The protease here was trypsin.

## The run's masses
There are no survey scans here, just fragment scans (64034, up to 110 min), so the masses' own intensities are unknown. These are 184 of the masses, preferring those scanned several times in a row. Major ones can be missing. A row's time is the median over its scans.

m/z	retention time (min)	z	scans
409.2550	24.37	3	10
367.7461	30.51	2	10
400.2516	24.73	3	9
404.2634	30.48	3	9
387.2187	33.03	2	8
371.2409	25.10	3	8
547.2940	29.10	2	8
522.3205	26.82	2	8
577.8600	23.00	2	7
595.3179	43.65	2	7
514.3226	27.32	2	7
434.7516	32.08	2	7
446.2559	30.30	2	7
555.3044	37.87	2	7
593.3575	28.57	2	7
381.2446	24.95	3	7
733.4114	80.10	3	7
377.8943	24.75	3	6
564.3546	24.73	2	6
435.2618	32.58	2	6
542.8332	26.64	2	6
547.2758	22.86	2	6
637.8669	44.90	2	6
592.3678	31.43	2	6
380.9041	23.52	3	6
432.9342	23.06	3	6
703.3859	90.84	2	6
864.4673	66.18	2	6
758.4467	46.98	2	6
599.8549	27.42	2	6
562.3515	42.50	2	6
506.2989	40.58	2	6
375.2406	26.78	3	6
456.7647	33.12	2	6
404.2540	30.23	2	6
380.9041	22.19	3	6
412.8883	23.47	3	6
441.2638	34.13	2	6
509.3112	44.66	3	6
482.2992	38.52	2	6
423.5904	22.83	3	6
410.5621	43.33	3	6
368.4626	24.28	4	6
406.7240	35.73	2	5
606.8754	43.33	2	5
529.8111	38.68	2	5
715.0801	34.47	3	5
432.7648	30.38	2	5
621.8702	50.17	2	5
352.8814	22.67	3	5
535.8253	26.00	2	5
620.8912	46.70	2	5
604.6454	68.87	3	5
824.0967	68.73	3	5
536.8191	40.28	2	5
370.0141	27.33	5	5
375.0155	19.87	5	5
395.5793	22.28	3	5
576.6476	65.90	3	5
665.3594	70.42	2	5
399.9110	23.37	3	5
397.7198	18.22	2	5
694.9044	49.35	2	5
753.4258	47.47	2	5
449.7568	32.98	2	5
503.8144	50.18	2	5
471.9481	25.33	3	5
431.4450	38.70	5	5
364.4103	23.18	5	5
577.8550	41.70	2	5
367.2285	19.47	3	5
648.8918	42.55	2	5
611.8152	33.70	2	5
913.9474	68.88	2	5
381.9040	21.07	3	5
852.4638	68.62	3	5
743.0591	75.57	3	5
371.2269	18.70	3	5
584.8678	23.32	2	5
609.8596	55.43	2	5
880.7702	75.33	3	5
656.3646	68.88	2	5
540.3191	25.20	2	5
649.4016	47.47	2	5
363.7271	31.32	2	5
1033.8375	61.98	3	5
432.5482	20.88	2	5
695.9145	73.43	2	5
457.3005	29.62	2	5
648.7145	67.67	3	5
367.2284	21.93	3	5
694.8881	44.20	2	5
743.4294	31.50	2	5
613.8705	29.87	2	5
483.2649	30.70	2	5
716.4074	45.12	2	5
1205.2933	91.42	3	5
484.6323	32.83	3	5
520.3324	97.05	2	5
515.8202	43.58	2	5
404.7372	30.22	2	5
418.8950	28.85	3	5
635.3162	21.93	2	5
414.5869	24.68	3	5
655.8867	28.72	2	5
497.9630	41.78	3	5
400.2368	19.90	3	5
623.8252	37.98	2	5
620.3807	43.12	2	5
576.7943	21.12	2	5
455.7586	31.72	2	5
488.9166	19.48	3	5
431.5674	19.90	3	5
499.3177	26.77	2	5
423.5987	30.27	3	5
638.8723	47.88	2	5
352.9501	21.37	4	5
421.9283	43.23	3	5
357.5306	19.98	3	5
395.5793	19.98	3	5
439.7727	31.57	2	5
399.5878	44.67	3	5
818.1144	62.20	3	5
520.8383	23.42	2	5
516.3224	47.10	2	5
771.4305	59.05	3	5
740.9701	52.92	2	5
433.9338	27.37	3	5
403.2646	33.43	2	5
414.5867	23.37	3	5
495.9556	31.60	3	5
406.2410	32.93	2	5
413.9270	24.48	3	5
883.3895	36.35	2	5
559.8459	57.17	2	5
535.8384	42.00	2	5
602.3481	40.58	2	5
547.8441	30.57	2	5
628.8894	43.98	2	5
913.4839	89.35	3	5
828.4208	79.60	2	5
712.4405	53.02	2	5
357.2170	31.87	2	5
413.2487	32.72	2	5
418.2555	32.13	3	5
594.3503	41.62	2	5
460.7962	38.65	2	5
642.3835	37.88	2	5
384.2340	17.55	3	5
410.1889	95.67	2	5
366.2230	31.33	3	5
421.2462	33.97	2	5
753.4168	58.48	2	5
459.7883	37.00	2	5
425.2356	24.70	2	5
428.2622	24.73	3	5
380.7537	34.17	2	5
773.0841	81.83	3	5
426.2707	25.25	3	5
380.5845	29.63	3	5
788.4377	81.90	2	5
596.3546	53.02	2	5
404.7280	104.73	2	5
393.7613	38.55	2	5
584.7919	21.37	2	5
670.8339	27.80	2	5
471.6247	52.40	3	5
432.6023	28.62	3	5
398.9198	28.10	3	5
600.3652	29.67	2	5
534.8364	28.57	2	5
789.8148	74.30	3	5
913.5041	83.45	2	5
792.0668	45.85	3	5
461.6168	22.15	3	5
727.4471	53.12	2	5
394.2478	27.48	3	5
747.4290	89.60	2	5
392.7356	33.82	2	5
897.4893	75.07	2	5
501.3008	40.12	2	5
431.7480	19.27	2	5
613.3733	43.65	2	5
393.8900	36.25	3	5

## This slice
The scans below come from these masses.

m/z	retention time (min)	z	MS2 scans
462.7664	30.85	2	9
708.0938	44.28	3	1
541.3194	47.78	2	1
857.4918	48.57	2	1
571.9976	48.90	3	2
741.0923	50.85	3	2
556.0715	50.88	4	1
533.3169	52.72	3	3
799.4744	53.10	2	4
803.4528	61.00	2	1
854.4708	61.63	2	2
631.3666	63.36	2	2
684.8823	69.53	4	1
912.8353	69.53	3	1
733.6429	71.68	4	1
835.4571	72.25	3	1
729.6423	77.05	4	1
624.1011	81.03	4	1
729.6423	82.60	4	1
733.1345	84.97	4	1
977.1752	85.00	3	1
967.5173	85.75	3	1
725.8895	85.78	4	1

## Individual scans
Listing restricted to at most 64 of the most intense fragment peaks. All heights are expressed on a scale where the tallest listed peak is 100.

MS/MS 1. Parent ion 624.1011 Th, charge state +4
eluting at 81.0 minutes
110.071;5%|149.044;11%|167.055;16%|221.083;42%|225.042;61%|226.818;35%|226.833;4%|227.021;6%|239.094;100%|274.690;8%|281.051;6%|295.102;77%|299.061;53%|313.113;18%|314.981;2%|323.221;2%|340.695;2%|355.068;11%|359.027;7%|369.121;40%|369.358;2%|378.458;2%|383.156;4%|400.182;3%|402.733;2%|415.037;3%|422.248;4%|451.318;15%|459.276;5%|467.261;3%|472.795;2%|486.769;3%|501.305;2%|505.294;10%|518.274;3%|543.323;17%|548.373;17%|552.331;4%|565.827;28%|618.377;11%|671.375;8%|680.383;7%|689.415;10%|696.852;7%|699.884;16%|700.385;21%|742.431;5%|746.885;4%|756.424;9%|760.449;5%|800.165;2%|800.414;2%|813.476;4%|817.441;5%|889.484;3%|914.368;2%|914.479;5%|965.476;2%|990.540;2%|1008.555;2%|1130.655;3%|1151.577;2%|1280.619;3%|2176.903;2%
Plausible peptides:
- [+304.2071]-AELAATELVEHQFTTPK[+304.2071], 90%
Annotated peaks:
- 110.071: Imm-H
- 274.690: y2^2
- 451.318: y1
- 505.294: b2
- 548.373: y2
- 618.377: b3
- 689.415: b4
- 760.449: b5
- 914.479: b14-NH3^2
- 990.540: b7
Another precursor seems to contribute: [+304.2071]-RQEILGEPNGILVIEDFAHHPTAVR, 5+, precursor 623.95. Ions: y5 543.323, y6 680.383, y7 817.441, b7 1130.655

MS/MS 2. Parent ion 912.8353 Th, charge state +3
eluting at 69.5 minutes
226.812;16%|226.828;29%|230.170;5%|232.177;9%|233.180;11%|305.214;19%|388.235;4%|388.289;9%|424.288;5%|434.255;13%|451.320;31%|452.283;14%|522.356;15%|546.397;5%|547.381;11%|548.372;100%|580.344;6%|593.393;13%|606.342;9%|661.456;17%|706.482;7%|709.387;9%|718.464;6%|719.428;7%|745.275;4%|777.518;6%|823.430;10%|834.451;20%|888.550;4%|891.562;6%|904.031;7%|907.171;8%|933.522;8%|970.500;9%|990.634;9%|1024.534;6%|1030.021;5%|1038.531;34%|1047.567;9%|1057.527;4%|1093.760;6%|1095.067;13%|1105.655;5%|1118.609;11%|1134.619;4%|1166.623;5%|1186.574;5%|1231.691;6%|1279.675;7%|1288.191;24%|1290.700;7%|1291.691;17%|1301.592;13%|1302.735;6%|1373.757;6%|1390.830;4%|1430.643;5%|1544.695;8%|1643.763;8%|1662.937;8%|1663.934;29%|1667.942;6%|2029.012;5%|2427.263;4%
Plausible peptides:
- [+304.2071]-FQENFSEDENVK[+304.2071]IPK[+304.2071], 99%
Annotated peaks:
- 305.214: cleaved tag
- 424.288: a1
- 451.320: y1
- 452.283: b1
- 546.397: int(K[+304.2071]I)
- 547.381: y4^2
- 548.372: y2
- 580.344: b2
- 661.456: y3
- 709.387: b3
- 718.464: y7^2
- 823.430: b4
- 907.171: parent-NH3^3
- 970.500: b5
- 1030.021: b12-NH3^2
- 1038.531: b12^2
- 1057.527: b6
- 1093.760: y4
- 1095.067: b13^2
- 1134.619: y14-NH3^2
- 1186.574: b7
- 1301.592: b8
- 1430.643: b9
- 1544.695: b10
- 1643.763: b11
- 1662.937: y9-NH3
Another precursor seems to contribute: [+304.2071]-EATIDVNALAAK[+304.2071], 2+, precursor 912.54. Ions: y2 522.356, y3 593.393, b3 606.342, y4 706.482, b4 719.428, y5 777.518, b5 834.451, y6 891.562, b6 933.522, y7 990.634, b7 1047.567, y8 1105.655, b8 1118.609, b9 1231.691, b11 1373.757, y11 1390.830

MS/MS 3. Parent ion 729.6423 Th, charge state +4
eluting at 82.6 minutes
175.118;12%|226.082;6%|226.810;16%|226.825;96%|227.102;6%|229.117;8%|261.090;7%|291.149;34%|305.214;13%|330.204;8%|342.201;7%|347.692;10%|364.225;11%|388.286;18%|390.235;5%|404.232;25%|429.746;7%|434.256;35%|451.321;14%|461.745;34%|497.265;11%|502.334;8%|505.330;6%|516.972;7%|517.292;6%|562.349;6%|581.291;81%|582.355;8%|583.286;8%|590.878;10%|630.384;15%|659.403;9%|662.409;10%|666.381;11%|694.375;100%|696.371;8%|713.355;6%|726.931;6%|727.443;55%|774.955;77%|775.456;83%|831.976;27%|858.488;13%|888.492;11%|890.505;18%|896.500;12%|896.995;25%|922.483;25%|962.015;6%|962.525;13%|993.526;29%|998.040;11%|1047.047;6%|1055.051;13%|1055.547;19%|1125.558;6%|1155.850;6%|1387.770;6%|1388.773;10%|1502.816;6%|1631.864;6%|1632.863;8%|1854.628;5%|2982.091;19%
Plausible peptides:
- [+304.2071]-EM[+15.9949]LLDAMENPEK[+304.2071]YPQLTIR, 99%
Annotated peaks:
- 175.118: y1
- 227.102: int(PE)
- 229.117: int(LD)
- 261.090: int(ME)
- 305.214: cleaved tag
- 342.201: int(LLD)
- 364.225: y6^2
- 434.256: b1
- 502.334: y4
- 516.972: y10^3
- 517.292: b2-CH4SO
- 562.349: int(EK[+304.2071])
- 581.291: b2
- 659.403: int(PEK[+304.2071])
- 666.381: a3
- 694.375: b3
- 727.443: y6
- 774.955: y10^2
- 775.456: y10^2 13C
- 831.976: y11^2
- 858.488: b5-CH4SO
- 890.505: y7
- 896.500: y12^2
- 896.995: y12^2 13C
- 922.483: b5
- 962.015: y13^2
- 962.525: y13^2 13C
- 993.526: b6
- 1055.051: y15^2
- 1055.547: y15^2 13C

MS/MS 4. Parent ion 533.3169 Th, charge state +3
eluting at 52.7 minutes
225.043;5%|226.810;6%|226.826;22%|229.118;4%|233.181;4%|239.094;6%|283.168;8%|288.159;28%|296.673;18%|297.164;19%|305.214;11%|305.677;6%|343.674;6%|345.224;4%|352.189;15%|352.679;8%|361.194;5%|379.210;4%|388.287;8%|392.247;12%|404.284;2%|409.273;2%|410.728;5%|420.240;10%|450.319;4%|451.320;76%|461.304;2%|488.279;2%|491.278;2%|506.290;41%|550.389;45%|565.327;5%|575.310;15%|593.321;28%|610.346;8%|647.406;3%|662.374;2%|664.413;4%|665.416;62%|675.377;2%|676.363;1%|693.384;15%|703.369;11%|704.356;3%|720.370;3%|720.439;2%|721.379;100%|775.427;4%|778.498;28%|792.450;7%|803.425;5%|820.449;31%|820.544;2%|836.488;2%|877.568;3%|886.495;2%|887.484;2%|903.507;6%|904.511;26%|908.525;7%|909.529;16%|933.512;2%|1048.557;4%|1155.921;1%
Plausible peptides:
- [+304.2071]-SNSQVIDVK[+304.2071], 99%
Annotated peaks:
- 229.118: int(ID)
- 305.214: cleaved tag
- 392.247: b1
- 451.320: y1
- 488.279: b2-H2O
- 506.290: b2
- 550.389: y2
- 565.327: a3
- 575.310: b3-H2O
- 593.321: b3
- 647.406: y3-H2O
- 665.416: y3
- 693.384: a4
- 703.369: b4-H2O
- 704.356: b4-NH3
- 721.379: b4
- 778.498: y4
- 792.450: a5
- 803.425: b5-NH3
- 820.449: b5
- 877.568: y5
- 1048.557: b7

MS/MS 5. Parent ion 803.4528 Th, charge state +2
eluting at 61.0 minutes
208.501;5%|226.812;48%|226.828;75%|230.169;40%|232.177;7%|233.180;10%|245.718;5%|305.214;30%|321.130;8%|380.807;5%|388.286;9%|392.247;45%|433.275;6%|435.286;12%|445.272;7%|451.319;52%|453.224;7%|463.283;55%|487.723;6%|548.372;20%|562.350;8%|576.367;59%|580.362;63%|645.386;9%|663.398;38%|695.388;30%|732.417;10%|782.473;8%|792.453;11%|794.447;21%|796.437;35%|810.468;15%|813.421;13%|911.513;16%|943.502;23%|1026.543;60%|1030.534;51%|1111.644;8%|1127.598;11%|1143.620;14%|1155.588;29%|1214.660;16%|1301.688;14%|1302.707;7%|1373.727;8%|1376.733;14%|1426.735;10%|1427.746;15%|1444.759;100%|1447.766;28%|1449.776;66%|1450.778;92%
Plausible peptides:
- [+304.2071]-SAISFTDEK[+304.2071], 99%
Annotated peaks:
- 305.214: cleaved tag
- 392.247: b1
- 435.286: a2
- 445.272: b2-H2O
- 451.319: y1
- 463.283: b2
- 548.372: a3
- 562.350: y2-H2O
- 576.367: b3
- 580.362: y2
- 645.386: b4-H2O
- 663.398: b4
- 695.388: y3
- 782.473: a5
- 792.453: b5-H2O
- 794.447: parent-H2O^2
- 796.437: y4
- 810.468: b5
- 911.513: b6
- 943.502: y5
- 1026.543: b7
- 1030.534: y6
- 1143.620: y7
- 1155.588: b8
- 1214.660: y8

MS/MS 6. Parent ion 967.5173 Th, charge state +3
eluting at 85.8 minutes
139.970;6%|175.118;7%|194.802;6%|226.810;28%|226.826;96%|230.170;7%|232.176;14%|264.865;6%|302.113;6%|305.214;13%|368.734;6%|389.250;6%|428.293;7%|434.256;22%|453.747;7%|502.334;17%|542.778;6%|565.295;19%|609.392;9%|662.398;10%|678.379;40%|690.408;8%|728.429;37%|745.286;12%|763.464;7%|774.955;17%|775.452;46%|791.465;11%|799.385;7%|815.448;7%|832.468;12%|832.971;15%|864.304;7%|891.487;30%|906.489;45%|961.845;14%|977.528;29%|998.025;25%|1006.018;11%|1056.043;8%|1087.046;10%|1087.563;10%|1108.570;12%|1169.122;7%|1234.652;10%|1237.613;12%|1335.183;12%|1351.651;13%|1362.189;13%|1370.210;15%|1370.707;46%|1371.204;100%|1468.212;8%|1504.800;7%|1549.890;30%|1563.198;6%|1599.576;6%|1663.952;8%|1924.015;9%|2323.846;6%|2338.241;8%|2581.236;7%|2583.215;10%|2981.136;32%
Relative to scan 3, the neutral mass is about 15.01 Da lighter. The peaks in common include scan 3's b1, y1 and y4.
Plausible peptides:
- [+304.2071]-EMLLDAMENPEK[+304.2071]YPQ[+0.9840]LTIR, 98%
Annotated peaks:
- 175.118: y1
- 305.214: cleaved tag
- 389.250: y3
- 434.256: b1
- 502.334: y4
- 565.295: b2
- 662.398: y8^2
- 678.379: b3
- 728.429: y6
- 763.464: a4
- 775.452: y10^2
- 791.465: b4
- 832.468: y11^2
- 832.971: y11^2 13C
- 891.487: y7
- 906.489: b5
- 961.845: parent-NH3^3
- 977.528: b6
- 998.025: y14^2
- 1108.570: b7
- 1237.613: b8
- 1351.651: b9
- 1549.890: y10
- 1924.015: y13

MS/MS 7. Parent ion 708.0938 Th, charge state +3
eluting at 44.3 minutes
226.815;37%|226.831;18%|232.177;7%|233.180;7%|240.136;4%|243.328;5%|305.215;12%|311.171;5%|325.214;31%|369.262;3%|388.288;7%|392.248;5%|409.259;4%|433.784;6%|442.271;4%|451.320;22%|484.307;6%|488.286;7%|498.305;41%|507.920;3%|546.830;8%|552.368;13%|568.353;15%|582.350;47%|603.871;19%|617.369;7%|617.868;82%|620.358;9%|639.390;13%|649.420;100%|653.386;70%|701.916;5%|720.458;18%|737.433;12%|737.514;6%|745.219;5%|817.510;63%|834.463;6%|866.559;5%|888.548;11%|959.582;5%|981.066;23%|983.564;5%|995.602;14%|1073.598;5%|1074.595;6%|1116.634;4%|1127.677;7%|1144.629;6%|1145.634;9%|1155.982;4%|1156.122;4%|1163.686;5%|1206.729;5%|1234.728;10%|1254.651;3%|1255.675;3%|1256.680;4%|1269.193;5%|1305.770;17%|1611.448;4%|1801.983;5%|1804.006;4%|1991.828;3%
Plausible peptides:
- [+304.2071]-K[+304.2071]EEPAAAPAPTK[+304.2071], 99%
Annotated peaks:
- 240.136: int(PAA)
- 305.215: cleaved tag
- 311.171: int(PAAA)
- 325.214: y3^2
- 369.262: b1^2
- 409.259: y5^2
- 433.784: b2^2
- 451.320: y1
- 498.305: b3^2
- 546.830: b4^2
- 552.368: y2
- 582.350: b5^2
- 617.868: b6^2
- 649.420: y3
- 653.386: b7^2
- 701.916: b8^2
- 720.458: y4
- 737.433: b9^2
- 737.514: b1
- 817.510: y5
- 866.559: b2
- 888.548: y6
- 959.582: y7
- 995.602: b3
- 1127.677: y9
- 1163.686: b5
- 1206.729: a6
- 1234.728: b6
- 1305.770: b7

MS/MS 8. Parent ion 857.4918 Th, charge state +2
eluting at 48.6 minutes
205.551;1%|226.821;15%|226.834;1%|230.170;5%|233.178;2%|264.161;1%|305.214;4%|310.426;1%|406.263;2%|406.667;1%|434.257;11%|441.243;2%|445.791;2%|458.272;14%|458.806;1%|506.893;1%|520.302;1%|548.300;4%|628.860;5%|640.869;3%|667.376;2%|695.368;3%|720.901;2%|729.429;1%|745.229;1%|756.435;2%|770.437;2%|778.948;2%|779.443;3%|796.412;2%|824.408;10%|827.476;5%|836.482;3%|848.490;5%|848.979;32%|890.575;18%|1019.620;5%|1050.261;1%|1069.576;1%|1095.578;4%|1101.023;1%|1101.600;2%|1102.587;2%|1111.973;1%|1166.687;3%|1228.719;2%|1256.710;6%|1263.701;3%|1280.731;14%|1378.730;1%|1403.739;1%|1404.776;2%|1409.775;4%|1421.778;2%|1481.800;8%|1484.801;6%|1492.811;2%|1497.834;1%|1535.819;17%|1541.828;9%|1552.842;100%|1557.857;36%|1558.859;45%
Plausible peptides:
- [+304.2071]-ENFEK[+304.2071]PSVR, 99%
Annotated peaks:
- 305.214: cleaved tag
- 406.263: a1
- 434.257: b1
- 441.243: y4-NH3
- 445.791: y5^2
- 458.272: y4
- 520.302: a2
- 548.300: b2
- 628.860: b5^2
- 640.869: y8^2
- 667.376: a3
- 695.368: b3
- 720.901: b7^2
- 770.437: b8^2
- 796.412: a4
- 824.408: b4
- 848.490: parent-H2O^2
- 848.979: parent-NH3^2
- 890.575: y5
- 1019.620: y6
- 1166.687: y7
- 1228.719: a5
- 1256.710: b5
- 1263.701: y8-NH3
- 1280.731: y8

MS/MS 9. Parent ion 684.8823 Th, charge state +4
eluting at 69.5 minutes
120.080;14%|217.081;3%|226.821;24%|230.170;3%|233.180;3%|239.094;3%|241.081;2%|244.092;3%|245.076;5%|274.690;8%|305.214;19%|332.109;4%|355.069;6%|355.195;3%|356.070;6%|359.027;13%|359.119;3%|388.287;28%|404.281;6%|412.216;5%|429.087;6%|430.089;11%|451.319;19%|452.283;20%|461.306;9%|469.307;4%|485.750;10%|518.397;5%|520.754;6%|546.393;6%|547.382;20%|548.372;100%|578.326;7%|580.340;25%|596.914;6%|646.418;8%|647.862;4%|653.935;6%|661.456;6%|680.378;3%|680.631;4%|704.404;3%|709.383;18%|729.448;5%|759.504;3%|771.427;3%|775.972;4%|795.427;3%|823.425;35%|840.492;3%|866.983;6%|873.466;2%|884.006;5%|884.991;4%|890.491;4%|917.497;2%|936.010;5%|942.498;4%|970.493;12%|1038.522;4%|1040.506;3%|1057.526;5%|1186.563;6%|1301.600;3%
Same neutral mass as scan 2, in a different charge state and at about the same time. Shared peaks include scan 2's b6, b7, b8, b12^2, y1, y2, y3 and y4^2.
Plausible peptides:
- [+304.2071]-FQENFSEDENVK[+304.2071]IPK[+304.2071], 99%
Annotated peaks:
- 120.080: Imm-F
- 217.081: int(SE)
- 244.092: int(EN)
- 245.076: int(ED)
- 274.690: y2^2
- 305.214: cleaved tag
- 332.109: int(SED)
- 359.119: int(DEN)
- 451.319: y1
- 452.283: b1
- 518.397: int(K[+304.2071]I-CO)
- 546.393: int(K[+304.2071]I)
- 547.382: y4^2
- 548.372: y2
- 580.340: b2
- 596.914: y5^2
- 646.418: int(NVK[+304.2071])
- 653.935: y6^2
- 661.456: y3
- 680.378: parent-H2O^4
- 680.631: parent-H2O^4 13C
- 709.383: b3
- 759.504: int(NVK[+304.2071]I)
- 775.972: y8^2
- 795.427: a4
- 823.425: b4
- 840.492: y9^2
- 884.006: y10^2
- 942.498: a5
- 970.493: b5
- 1038.522: b12^2
- 1040.506: b6-NH3
- 1057.526: b6
- 1186.563: b7
- 1301.600: b8

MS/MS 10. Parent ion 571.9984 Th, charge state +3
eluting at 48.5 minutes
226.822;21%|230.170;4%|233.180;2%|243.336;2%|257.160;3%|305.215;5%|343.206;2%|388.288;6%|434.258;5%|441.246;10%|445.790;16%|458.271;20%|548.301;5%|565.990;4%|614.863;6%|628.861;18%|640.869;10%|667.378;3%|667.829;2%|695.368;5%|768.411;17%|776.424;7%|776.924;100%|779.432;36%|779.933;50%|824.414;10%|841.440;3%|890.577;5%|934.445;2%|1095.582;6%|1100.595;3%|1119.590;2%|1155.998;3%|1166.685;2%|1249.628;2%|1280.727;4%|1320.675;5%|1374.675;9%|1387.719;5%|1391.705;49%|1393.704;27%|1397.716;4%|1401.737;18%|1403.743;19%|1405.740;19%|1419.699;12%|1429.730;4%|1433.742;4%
The same neutral mass as scan 8, in a different charge state and at about the same time. Shared peaks include that scan's b4, b5^2, y4, y5, y5^2, y7, y8 and y8^2.
Plausible peptides:
- [+304.2071]-ENFEK[+304.2071]PSVR, 99%
Annotated peaks:
- 257.160: y2-NH3
- 305.215: cleaved tag
- 343.206: y3-H2O
- 434.258: b1
- 441.246: y4-NH3
- 445.790: y5^2
- 458.271: y4
- 548.301: b2
- 565.990: parent-H2O^3
- 628.861: b5^2
- 640.869: y8^2
- 667.378: a3
- 695.368: b3
- 824.414: b4
- 890.577: y5
- 1166.685: y7
- 1280.727: y8

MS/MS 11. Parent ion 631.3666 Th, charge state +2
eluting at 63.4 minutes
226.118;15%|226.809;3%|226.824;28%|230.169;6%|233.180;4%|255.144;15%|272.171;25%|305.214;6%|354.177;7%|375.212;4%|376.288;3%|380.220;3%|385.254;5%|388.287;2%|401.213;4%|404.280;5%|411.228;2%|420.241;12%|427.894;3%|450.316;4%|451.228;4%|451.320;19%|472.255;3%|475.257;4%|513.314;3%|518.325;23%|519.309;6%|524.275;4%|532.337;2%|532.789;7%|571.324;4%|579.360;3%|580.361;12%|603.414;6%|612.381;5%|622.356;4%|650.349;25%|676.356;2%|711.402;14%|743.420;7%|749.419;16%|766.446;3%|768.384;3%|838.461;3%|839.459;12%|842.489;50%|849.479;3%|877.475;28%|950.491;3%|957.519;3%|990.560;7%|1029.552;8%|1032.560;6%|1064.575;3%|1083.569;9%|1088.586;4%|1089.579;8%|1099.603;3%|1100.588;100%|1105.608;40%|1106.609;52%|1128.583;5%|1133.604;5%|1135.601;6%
Plausible peptides:
- [+304.2071]-DVMVQIPR, 99%
Annotated peaks:
- 255.144: y2-NH3
- 272.171: y2
- 305.214: cleaved tag
- 385.254: y3
- 420.241: b1
- 472.255: int(MVQI)
- 513.314: y4
- 519.309: b2
- 612.381: y5
- 622.356: parent-H2O^2
- 650.349: b3
- 743.420: y6
- 749.419: b4
- 842.489: y7
- 849.479: a5
- 877.475: b5
- 990.560: b6

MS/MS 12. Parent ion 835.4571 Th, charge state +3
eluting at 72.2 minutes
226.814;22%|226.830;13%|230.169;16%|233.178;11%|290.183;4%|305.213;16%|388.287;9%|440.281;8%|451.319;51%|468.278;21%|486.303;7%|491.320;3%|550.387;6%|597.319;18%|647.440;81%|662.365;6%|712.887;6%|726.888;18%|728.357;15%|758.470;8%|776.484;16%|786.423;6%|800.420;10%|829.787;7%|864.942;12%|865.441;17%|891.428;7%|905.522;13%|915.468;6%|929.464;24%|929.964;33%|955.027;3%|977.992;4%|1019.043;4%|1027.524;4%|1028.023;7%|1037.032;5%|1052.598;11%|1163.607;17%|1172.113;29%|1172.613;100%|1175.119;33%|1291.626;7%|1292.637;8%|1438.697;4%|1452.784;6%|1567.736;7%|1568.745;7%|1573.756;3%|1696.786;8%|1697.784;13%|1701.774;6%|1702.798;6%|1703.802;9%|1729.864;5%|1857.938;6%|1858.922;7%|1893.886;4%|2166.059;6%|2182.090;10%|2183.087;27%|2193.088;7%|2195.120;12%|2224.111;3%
Plausible peptides:
- [+304.2071]-YEMYK[+304.2071]EFEEPVK[+304.2071], 99%
Annotated peaks:
- 305.213: cleaved tag
- 440.281: a1
- 451.319: y1
- 468.278: b1
- 550.387: y2
- 597.319: b2
- 647.440: y3
- 662.365: b5^2
- 726.888: b6^2
- 728.357: b3
- 758.470: y4-H2O
- 776.484: y4
- 800.420: b7^2
- 829.787: parent-NH3^3
- 864.942: b8^2
- 865.441: b8^2 13C
- 891.428: b4
- 905.522: y5
- 929.464: b9^2
- 929.964: b9^2 13C
- 977.992: b10^2
- 1019.043: y11^2
- 1027.524: b11^2
- 1028.023: b11^2 13C
- 1052.598: y6
- 1857.938: b9

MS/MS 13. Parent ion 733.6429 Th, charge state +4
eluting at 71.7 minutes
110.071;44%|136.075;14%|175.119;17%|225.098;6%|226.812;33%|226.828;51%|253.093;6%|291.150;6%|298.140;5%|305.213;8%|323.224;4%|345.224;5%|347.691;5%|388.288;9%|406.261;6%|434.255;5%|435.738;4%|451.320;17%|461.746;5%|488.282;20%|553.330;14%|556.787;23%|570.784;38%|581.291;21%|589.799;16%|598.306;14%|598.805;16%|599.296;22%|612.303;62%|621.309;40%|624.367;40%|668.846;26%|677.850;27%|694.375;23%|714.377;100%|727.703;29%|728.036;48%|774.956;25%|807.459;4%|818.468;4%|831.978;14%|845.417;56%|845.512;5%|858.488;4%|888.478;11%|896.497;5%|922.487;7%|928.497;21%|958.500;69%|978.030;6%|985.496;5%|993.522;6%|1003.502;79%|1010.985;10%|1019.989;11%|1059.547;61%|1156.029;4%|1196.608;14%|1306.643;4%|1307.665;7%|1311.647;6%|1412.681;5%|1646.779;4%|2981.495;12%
Relative to scan 3, the neutral mass is about 16.00 Da heavier. The peaks in common include that scan's b2, b3, b5, b6, y1, y10^2, y11^2 and y12^2.
Plausible peptides:
- [+304.2071]-EM[+15.9949]LLDAM[+15.9949]ENPEK[+304.2071]YPQLTIR, 90%
Annotated peaks:
- 136.075: Imm-Y
- 175.119: y1
- 305.213: cleaved tag
- 406.261: a1
- 434.255: b1
- 581.291: b2
- 694.375: b3
- 774.956: y10^2
- 807.459: b4
- 831.978: y11^2
- 858.488: b5-CH4SO
- 896.497: y12^2
- 922.487: b5
- 993.522: b6

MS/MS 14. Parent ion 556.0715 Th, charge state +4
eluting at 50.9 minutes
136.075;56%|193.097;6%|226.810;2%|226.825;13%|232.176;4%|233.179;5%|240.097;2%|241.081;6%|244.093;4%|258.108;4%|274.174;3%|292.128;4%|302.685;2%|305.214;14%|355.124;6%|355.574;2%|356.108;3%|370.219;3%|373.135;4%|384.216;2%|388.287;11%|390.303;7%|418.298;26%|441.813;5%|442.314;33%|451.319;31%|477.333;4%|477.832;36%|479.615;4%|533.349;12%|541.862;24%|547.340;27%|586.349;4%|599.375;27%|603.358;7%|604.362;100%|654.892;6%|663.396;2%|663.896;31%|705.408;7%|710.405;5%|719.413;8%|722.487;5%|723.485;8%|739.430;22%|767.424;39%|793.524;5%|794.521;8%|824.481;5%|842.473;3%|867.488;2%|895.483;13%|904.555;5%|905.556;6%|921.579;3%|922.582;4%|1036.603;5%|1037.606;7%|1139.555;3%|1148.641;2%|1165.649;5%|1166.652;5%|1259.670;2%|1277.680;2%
Plausible peptides:
- [+304.2071]-LEGYQEDQAK[+304.2071]K[+304.2071], 99%
Annotated peaks:
- 136.075: Imm-Y
- 240.097: int(QE-H2O)
- 244.093: int(DQ)
- 258.108: int(QE)
- 292.128: int(YQ)
- 305.214: cleaved tag
- 355.124: int(QED-H2O)
- 373.135: int(QED)
- 390.303: a1
- 418.298: b1
- 442.314: y2^2
- 451.319: y1
- 477.832: y3^2
- 533.349: y4-NH3^2
- 541.862: y4^2
- 547.340: b2
- 586.349: b3-H2O
- 599.375: y5^2
- 604.362: b3
- 654.892: y6-H2O^2
- 663.896: y6^2
- 719.413: y7-NH3^2
- 739.430: a4
- 767.424: b4
- 867.488: a5
- 895.483: b5
- 1139.555: b7

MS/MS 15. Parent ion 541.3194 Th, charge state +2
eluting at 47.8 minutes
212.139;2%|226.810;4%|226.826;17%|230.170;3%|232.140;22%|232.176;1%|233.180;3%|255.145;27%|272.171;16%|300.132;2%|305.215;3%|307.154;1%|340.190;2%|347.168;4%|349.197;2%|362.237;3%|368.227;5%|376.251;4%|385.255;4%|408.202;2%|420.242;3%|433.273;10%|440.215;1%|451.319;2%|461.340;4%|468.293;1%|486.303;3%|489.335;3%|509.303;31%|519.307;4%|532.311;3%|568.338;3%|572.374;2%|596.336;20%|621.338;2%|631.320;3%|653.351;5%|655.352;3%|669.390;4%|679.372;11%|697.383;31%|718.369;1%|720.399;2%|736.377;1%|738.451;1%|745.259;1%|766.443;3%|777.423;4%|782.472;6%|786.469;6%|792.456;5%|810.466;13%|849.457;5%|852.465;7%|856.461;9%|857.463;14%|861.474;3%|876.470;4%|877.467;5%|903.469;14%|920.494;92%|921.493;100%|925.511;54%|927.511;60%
Plausible peptides:
- [+304.2071]-GAYTLPR, 98%
Annotated peaks:
- 255.145: y2-NH3
- 272.171: y2
- 305.215: cleaved tag
- 362.237: b1
- 368.227: y3-NH3
- 385.255: y3
- 433.273: b2
- 468.293: y4-H2O
- 486.303: y4
- 532.311: parent-H2O^2
- 568.338: a3
- 596.336: b3
- 669.390: a4
- 679.372: b4-H2O
- 697.383: b4
- 720.399: y6
- 782.472: a5
- 792.456: b5-H2O
- 810.466: b5

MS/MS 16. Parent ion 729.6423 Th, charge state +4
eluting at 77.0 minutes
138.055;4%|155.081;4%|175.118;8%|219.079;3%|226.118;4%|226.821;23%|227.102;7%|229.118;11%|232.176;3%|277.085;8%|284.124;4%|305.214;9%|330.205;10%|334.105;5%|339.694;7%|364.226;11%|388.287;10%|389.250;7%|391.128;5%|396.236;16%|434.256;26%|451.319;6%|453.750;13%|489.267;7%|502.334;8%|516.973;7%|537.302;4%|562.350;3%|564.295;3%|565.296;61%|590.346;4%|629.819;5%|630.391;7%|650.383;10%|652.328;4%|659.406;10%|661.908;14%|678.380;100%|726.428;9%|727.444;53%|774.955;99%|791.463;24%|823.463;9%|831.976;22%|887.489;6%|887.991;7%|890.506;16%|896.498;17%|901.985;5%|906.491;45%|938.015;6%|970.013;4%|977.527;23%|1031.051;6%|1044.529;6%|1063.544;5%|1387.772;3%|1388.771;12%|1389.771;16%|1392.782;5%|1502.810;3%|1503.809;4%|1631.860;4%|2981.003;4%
Same precursor as scan 3, but 6 min earlier. A modification may sit on another residue here, which would move the fragments between the two sites. Recurring here: that scan's y4, y6, y6^2, y7, y10^2, y10^3, y11^2 and y12^2.
Plausible peptides:
- [+304.2071]-EMLLDAM[+15.9949]ENPEK[+304.2071]YPQLTIR, 99%
Annotated peaks:
- 175.118: y1
- 219.079: int(AM[+15.9949])
- 226.118: int(PQ)
- 227.102: int(PE)
- 229.118: int(LD)
- 277.085: int(M[+15.9949]E)
- 305.214: cleaved tag
- 334.105: int(DAM[+15.9949])
- 364.226: y6^2
- 389.250: y3
- 391.128: int(M[+15.9949]EN)
- 434.256: b1
- 502.334: y4
- 516.973: y10^3
- 537.302: a2
- 562.350: int(EK[+304.2071])
- 565.296: b2
- 630.391: y5
- 650.383: a3
- 659.406: int(PEK[+304.2071])
- 661.908: y8^2
- 678.380: b3
- 726.428: y9^2
- 727.444: y6
- 774.955: y10^2
- 791.463: b4
- 823.463: y11-NH3^2
- 831.976: y11^2
- 887.489: y12-H2O^2
- 887.991: y12-NH3^2
- 890.506: y7
- 896.498: y12^2
- 906.491: b5
- 938.015: y13-CH4SO^2
- 970.013: y13^2
- 977.527: b6

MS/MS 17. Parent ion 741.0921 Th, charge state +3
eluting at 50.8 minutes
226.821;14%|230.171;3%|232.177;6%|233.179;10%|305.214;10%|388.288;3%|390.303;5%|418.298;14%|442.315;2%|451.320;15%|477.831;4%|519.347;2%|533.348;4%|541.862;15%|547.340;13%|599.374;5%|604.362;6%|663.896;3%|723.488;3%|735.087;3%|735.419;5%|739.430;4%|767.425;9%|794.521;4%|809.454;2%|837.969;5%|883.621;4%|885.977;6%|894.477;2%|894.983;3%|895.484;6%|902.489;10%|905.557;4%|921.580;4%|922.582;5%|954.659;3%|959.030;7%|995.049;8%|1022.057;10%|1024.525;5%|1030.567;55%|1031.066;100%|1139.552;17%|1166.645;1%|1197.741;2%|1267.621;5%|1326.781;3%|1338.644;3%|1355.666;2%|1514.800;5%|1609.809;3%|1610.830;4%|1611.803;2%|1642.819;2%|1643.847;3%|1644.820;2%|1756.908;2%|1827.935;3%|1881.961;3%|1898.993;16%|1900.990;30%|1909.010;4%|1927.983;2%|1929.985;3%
The same neutral mass as scan 14, at another charge and at about the same time. The peaks in common include scan 14's b5, b7, y1, y2^2, y3^2, y4^2, y5^2 and y6^2.
Plausible peptides:
- [+304.2071]-LEGYQEDQAK[+304.2071]K[+304.2071], 99%
Annotated peaks:
- 305.214: cleaved tag
- 390.303: a1
- 418.298: b1
- 442.315: y2^2
- 451.320: y1
- 477.831: y3^2
- 519.347: a2
- 533.348: y4-NH3^2
- 541.862: y4^2
- 547.340: b2
- 599.374: y5^2
- 604.362: b3
- 663.896: y6^2
- 735.087: parent-H2O^3
- 735.419: parent-NH3^3
- 739.430: a4
- 767.425: b4
- 809.454: y8^2
- 837.969: y9^2
- 883.621: y2
- 885.977: b10^2
- 895.484: b5
- 902.489: y10^2
- 954.659: y3
- 1024.525: b6
- 1139.552: b7
- 1197.741: y5
- 1267.621: b8
- 1326.781: y6
- 1338.644: b9

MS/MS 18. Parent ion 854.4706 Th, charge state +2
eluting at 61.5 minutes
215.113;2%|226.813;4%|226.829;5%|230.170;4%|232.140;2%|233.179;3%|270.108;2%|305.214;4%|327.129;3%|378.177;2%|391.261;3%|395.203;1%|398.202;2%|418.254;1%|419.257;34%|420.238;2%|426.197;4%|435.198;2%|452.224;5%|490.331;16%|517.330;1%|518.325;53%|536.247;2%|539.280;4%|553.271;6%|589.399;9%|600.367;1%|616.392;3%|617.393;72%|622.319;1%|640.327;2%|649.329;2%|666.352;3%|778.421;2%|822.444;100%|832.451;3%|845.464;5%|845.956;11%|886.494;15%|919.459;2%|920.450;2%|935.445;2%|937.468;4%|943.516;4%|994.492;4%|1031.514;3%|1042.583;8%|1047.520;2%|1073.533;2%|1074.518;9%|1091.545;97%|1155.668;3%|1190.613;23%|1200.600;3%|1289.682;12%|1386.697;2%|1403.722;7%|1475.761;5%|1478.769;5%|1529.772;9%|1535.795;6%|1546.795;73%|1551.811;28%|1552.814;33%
Plausible peptides:
- [+304.2071]-NVVPGDGVITGYGR, 99%
Annotated peaks:
- 215.113: y2-NH3
- 232.140: y2
- 270.108: int(PGD)
- 305.214: cleaved tag
- 327.129: int(PGDG)
- 378.177: y3-NH3
- 391.261: a1
- 395.203: y3
- 419.257: b1
- 426.197: int(PGDGV)
- 435.198: y4-NH3
- 452.224: y4
- 490.331: a2
- 518.325: b2
- 536.247: y5-NH3
- 539.280: int(PGDGVI)
- 553.271: y5
- 589.399: a3
- 600.367: b3-NH3
- 617.393: b3
- 649.329: y6-NH3
- 666.352: y6
- 822.444: y8
- 845.464: parent-H2O^2
- 845.956: parent-NH3^2
- 886.494: b6
- 919.459: y9-H2O
- 920.450: y9-NH3
- 937.468: y9
- 943.516: b7
- 994.492: y10
- 1042.583: b8
- 1073.533: y11-H2O
- 1074.518: y11-NH3
- 1091.545: y11
- 1155.668: b9
- 1190.613: y12
- 1289.682: y13

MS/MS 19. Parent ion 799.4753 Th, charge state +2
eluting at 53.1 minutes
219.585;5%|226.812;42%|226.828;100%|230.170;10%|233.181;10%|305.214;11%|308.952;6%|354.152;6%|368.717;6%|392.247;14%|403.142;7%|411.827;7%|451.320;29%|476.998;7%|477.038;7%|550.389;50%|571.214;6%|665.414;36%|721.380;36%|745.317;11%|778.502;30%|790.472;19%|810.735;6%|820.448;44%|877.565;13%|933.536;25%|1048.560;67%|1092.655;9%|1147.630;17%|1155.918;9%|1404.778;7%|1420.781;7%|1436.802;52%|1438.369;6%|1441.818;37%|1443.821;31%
The same neutral mass as scan 4, at another charge and at about the same time. The peaks in common include scan 4's b4, b5, b7, y1, y2, y3, y4 and y5.
Plausible peptides:
- [+304.2071]-SNSQVIDVK[+304.2071], 99%
Annotated peaks:
- 305.214: cleaved tag
- 392.247: b1
- 451.320: y1
- 550.389: y2
- 665.414: y3
- 721.380: b4
- 778.502: y4
- 790.472: parent-H2O^2
- 820.448: b5
- 877.565: y5
- 933.536: b6
- 1048.560: b7
- 1092.655: y7
- 1147.630: b8

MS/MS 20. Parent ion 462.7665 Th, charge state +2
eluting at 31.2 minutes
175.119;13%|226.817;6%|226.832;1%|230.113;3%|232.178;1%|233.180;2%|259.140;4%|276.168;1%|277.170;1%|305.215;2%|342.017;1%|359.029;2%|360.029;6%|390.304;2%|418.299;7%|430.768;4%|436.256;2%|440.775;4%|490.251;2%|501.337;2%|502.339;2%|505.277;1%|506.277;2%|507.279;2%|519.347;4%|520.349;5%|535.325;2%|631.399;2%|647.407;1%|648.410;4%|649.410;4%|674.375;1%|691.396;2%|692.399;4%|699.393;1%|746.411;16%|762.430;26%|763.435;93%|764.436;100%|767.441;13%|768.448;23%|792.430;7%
Plausible peptides: no reliable match

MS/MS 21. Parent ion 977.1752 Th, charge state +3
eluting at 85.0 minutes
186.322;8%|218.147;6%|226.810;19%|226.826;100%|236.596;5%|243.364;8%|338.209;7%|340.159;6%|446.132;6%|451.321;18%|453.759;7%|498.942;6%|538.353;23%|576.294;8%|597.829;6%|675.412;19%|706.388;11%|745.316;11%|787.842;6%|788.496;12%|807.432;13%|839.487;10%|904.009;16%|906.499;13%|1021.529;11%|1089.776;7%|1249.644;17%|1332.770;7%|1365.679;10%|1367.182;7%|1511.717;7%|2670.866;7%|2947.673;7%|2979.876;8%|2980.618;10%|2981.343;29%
Plausible peptides:
- [+304.2071]-NTWTVDEVDFSTDLVDLHSK[+304.2071], 99%
Annotated peaks:
- 338.209: y3^2
- 451.321: y1
- 538.353: y2
- 675.412: y3
- 706.388: b3
- 788.496: y4
- 807.432: b4
- 906.499: b5
- 1021.529: b6
- 1249.644: b8

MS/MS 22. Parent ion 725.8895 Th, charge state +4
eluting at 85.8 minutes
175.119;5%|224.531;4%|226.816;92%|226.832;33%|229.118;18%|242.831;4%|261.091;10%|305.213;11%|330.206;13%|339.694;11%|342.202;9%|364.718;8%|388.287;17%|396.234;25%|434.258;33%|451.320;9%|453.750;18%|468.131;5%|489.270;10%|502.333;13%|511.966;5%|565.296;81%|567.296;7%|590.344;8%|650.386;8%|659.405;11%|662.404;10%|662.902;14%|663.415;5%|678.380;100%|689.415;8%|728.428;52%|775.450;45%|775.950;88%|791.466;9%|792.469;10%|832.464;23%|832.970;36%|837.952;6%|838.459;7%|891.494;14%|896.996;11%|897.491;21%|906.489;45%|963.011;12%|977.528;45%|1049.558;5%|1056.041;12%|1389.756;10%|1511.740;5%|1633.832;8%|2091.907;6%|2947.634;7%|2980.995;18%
The same neutral mass as scan 6, at another charge and at about the same time. Recurring here: scan 6's b6, y1, y4, y6, y7, y8^2, y10^2 and y11^2.
Plausible peptides:
- [+304.2071]-EMLLDAMENPEK[+304.2071]YPQ[+0.9840]LTIR, 98%
Annotated peaks:
- 175.119: y1
- 229.118: int(LD)
- 261.091: int(ME)
- 305.213: cleaved tag
- 342.202: int(LLD)
- 364.718: y6^2
- 434.258: b1
- 502.333: y4
- 565.296: b2
- 650.386: a3
- 659.405: int(PEK[+304.2071])
- 662.404: y8^2
- 662.902: y8^2 13C
- 678.380: b3
- 728.428: y6
- 775.450: y10^2
- 791.466: b4
- 832.464: y11^2
- 832.970: y11^2 13C
- 891.494: y7
- 896.996: y12^2
- 897.491: y12^2 13C
- 906.489: b5
- 977.528: b6

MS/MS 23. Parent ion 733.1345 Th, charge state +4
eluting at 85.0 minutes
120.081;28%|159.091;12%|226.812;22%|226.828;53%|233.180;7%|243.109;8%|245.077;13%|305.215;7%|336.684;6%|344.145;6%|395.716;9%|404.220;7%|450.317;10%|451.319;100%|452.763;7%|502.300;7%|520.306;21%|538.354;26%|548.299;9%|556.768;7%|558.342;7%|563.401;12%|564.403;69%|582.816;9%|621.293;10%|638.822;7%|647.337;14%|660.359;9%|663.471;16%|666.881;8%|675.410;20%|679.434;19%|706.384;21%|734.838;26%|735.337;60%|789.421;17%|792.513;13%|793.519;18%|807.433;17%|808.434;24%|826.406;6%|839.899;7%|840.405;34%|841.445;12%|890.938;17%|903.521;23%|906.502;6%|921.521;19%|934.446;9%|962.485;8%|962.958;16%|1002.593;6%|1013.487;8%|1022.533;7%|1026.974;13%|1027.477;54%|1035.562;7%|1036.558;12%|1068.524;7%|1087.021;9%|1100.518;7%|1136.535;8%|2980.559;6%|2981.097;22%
Same neutral mass as scan 21, in a different charge state and at about the same time. The peaks in common include scan 21's b3, b4, b5, y1, y2 and y3.
Plausible peptides:
- [+304.2071]-NTWTVDEVDFSTDLVDLHSK[+304.2071], 99%
Annotated peaks:
- 120.081: Imm-F
- 159.091: Imm-W
- 305.215: cleaved tag
- 344.145: int(VDE)
- 451.319: y1
- 502.300: b2-H2O
- 520.306: b2
- 538.354: y2
- 558.342: y7^2
- 675.410: y3
- 706.384: b3
- 789.421: b4-H2O
- 807.433: b4
- 903.521: y5
- 906.502: b5
- 1002.593: y6
Another precursor seems to contribute: [+304.2071]-SSLDTLNQEILDIK[+304.2071], 3+, precursor 733.09. Ions: y2 564.403, y3 679.434, y4 792.513, b5 808.434, b6 921.521, b7 1035.562

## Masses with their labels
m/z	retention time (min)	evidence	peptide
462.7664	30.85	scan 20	unknown
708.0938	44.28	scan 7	[+304.2071]-K[+304.2071]EEPAAAPAPTK[+304.2071]
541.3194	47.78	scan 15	[+304.2071]-GAYTLPR
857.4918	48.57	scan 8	[+304.2071]-ENFEK[+304.2071]PSVR
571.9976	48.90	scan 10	[+304.2071]-ENFEK[+304.2071]PSVR
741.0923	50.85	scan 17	[+304.2071]-LEGYQEDQAK[+304.2071]K[+304.2071]
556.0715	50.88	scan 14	[+304.2071]-LEGYQEDQAK[+304.2071]K[+304.2071]
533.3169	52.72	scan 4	[+304.2071]-SNSQVIDVK[+304.2071]
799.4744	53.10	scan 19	[+304.2071]-SNSQVIDVK[+304.2071]
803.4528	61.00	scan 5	[+304.2071]-SAISFTDEK[+304.2071]
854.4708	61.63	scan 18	[+304.2071]-NVVPGDGVITGYGR
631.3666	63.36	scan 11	[+304.2071]-DVMVQIPR
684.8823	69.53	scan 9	[+304.2071]-FQENFSEDENVK[+304.2071]IPK[+304.2071]
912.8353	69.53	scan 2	[+304.2071]-FQENFSEDENVK[+304.2071]IPK[+304.2071]
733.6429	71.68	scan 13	[+304.2071]-EM[+15.9949]LLDAM[+15.9949]ENPEK[+304.2071]YPQLTIR
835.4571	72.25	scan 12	[+304.2071]-YEMYK[+304.2071]EFEEPVK[+304.2071]
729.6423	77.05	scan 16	[+304.2071]-EMLLDAM[+15.9949]ENPEK[+304.2071]YPQLTIR
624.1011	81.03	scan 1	[+304.2071]-AELAATELVEHQFTTPK[+304.2071]
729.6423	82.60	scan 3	[+304.2071]-EM[+15.9949]LLDAMENPEK[+304.2071]YPQLTIR
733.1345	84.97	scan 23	[+304.2071]-NTWTVDEVDFSTDLVDLHSK[+304.2071]
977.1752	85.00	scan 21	[+304.2071]-NTWTVDEVDFSTDLVDLHSK[+304.2071]
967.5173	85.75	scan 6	[+304.2071]-EMLLDAMENPEK[+304.2071]YPQ[+0.9840]LTIR
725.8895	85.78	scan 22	[+304.2071]-EMLLDAMENPEK[+304.2071]YPQ[+0.9840]LTIR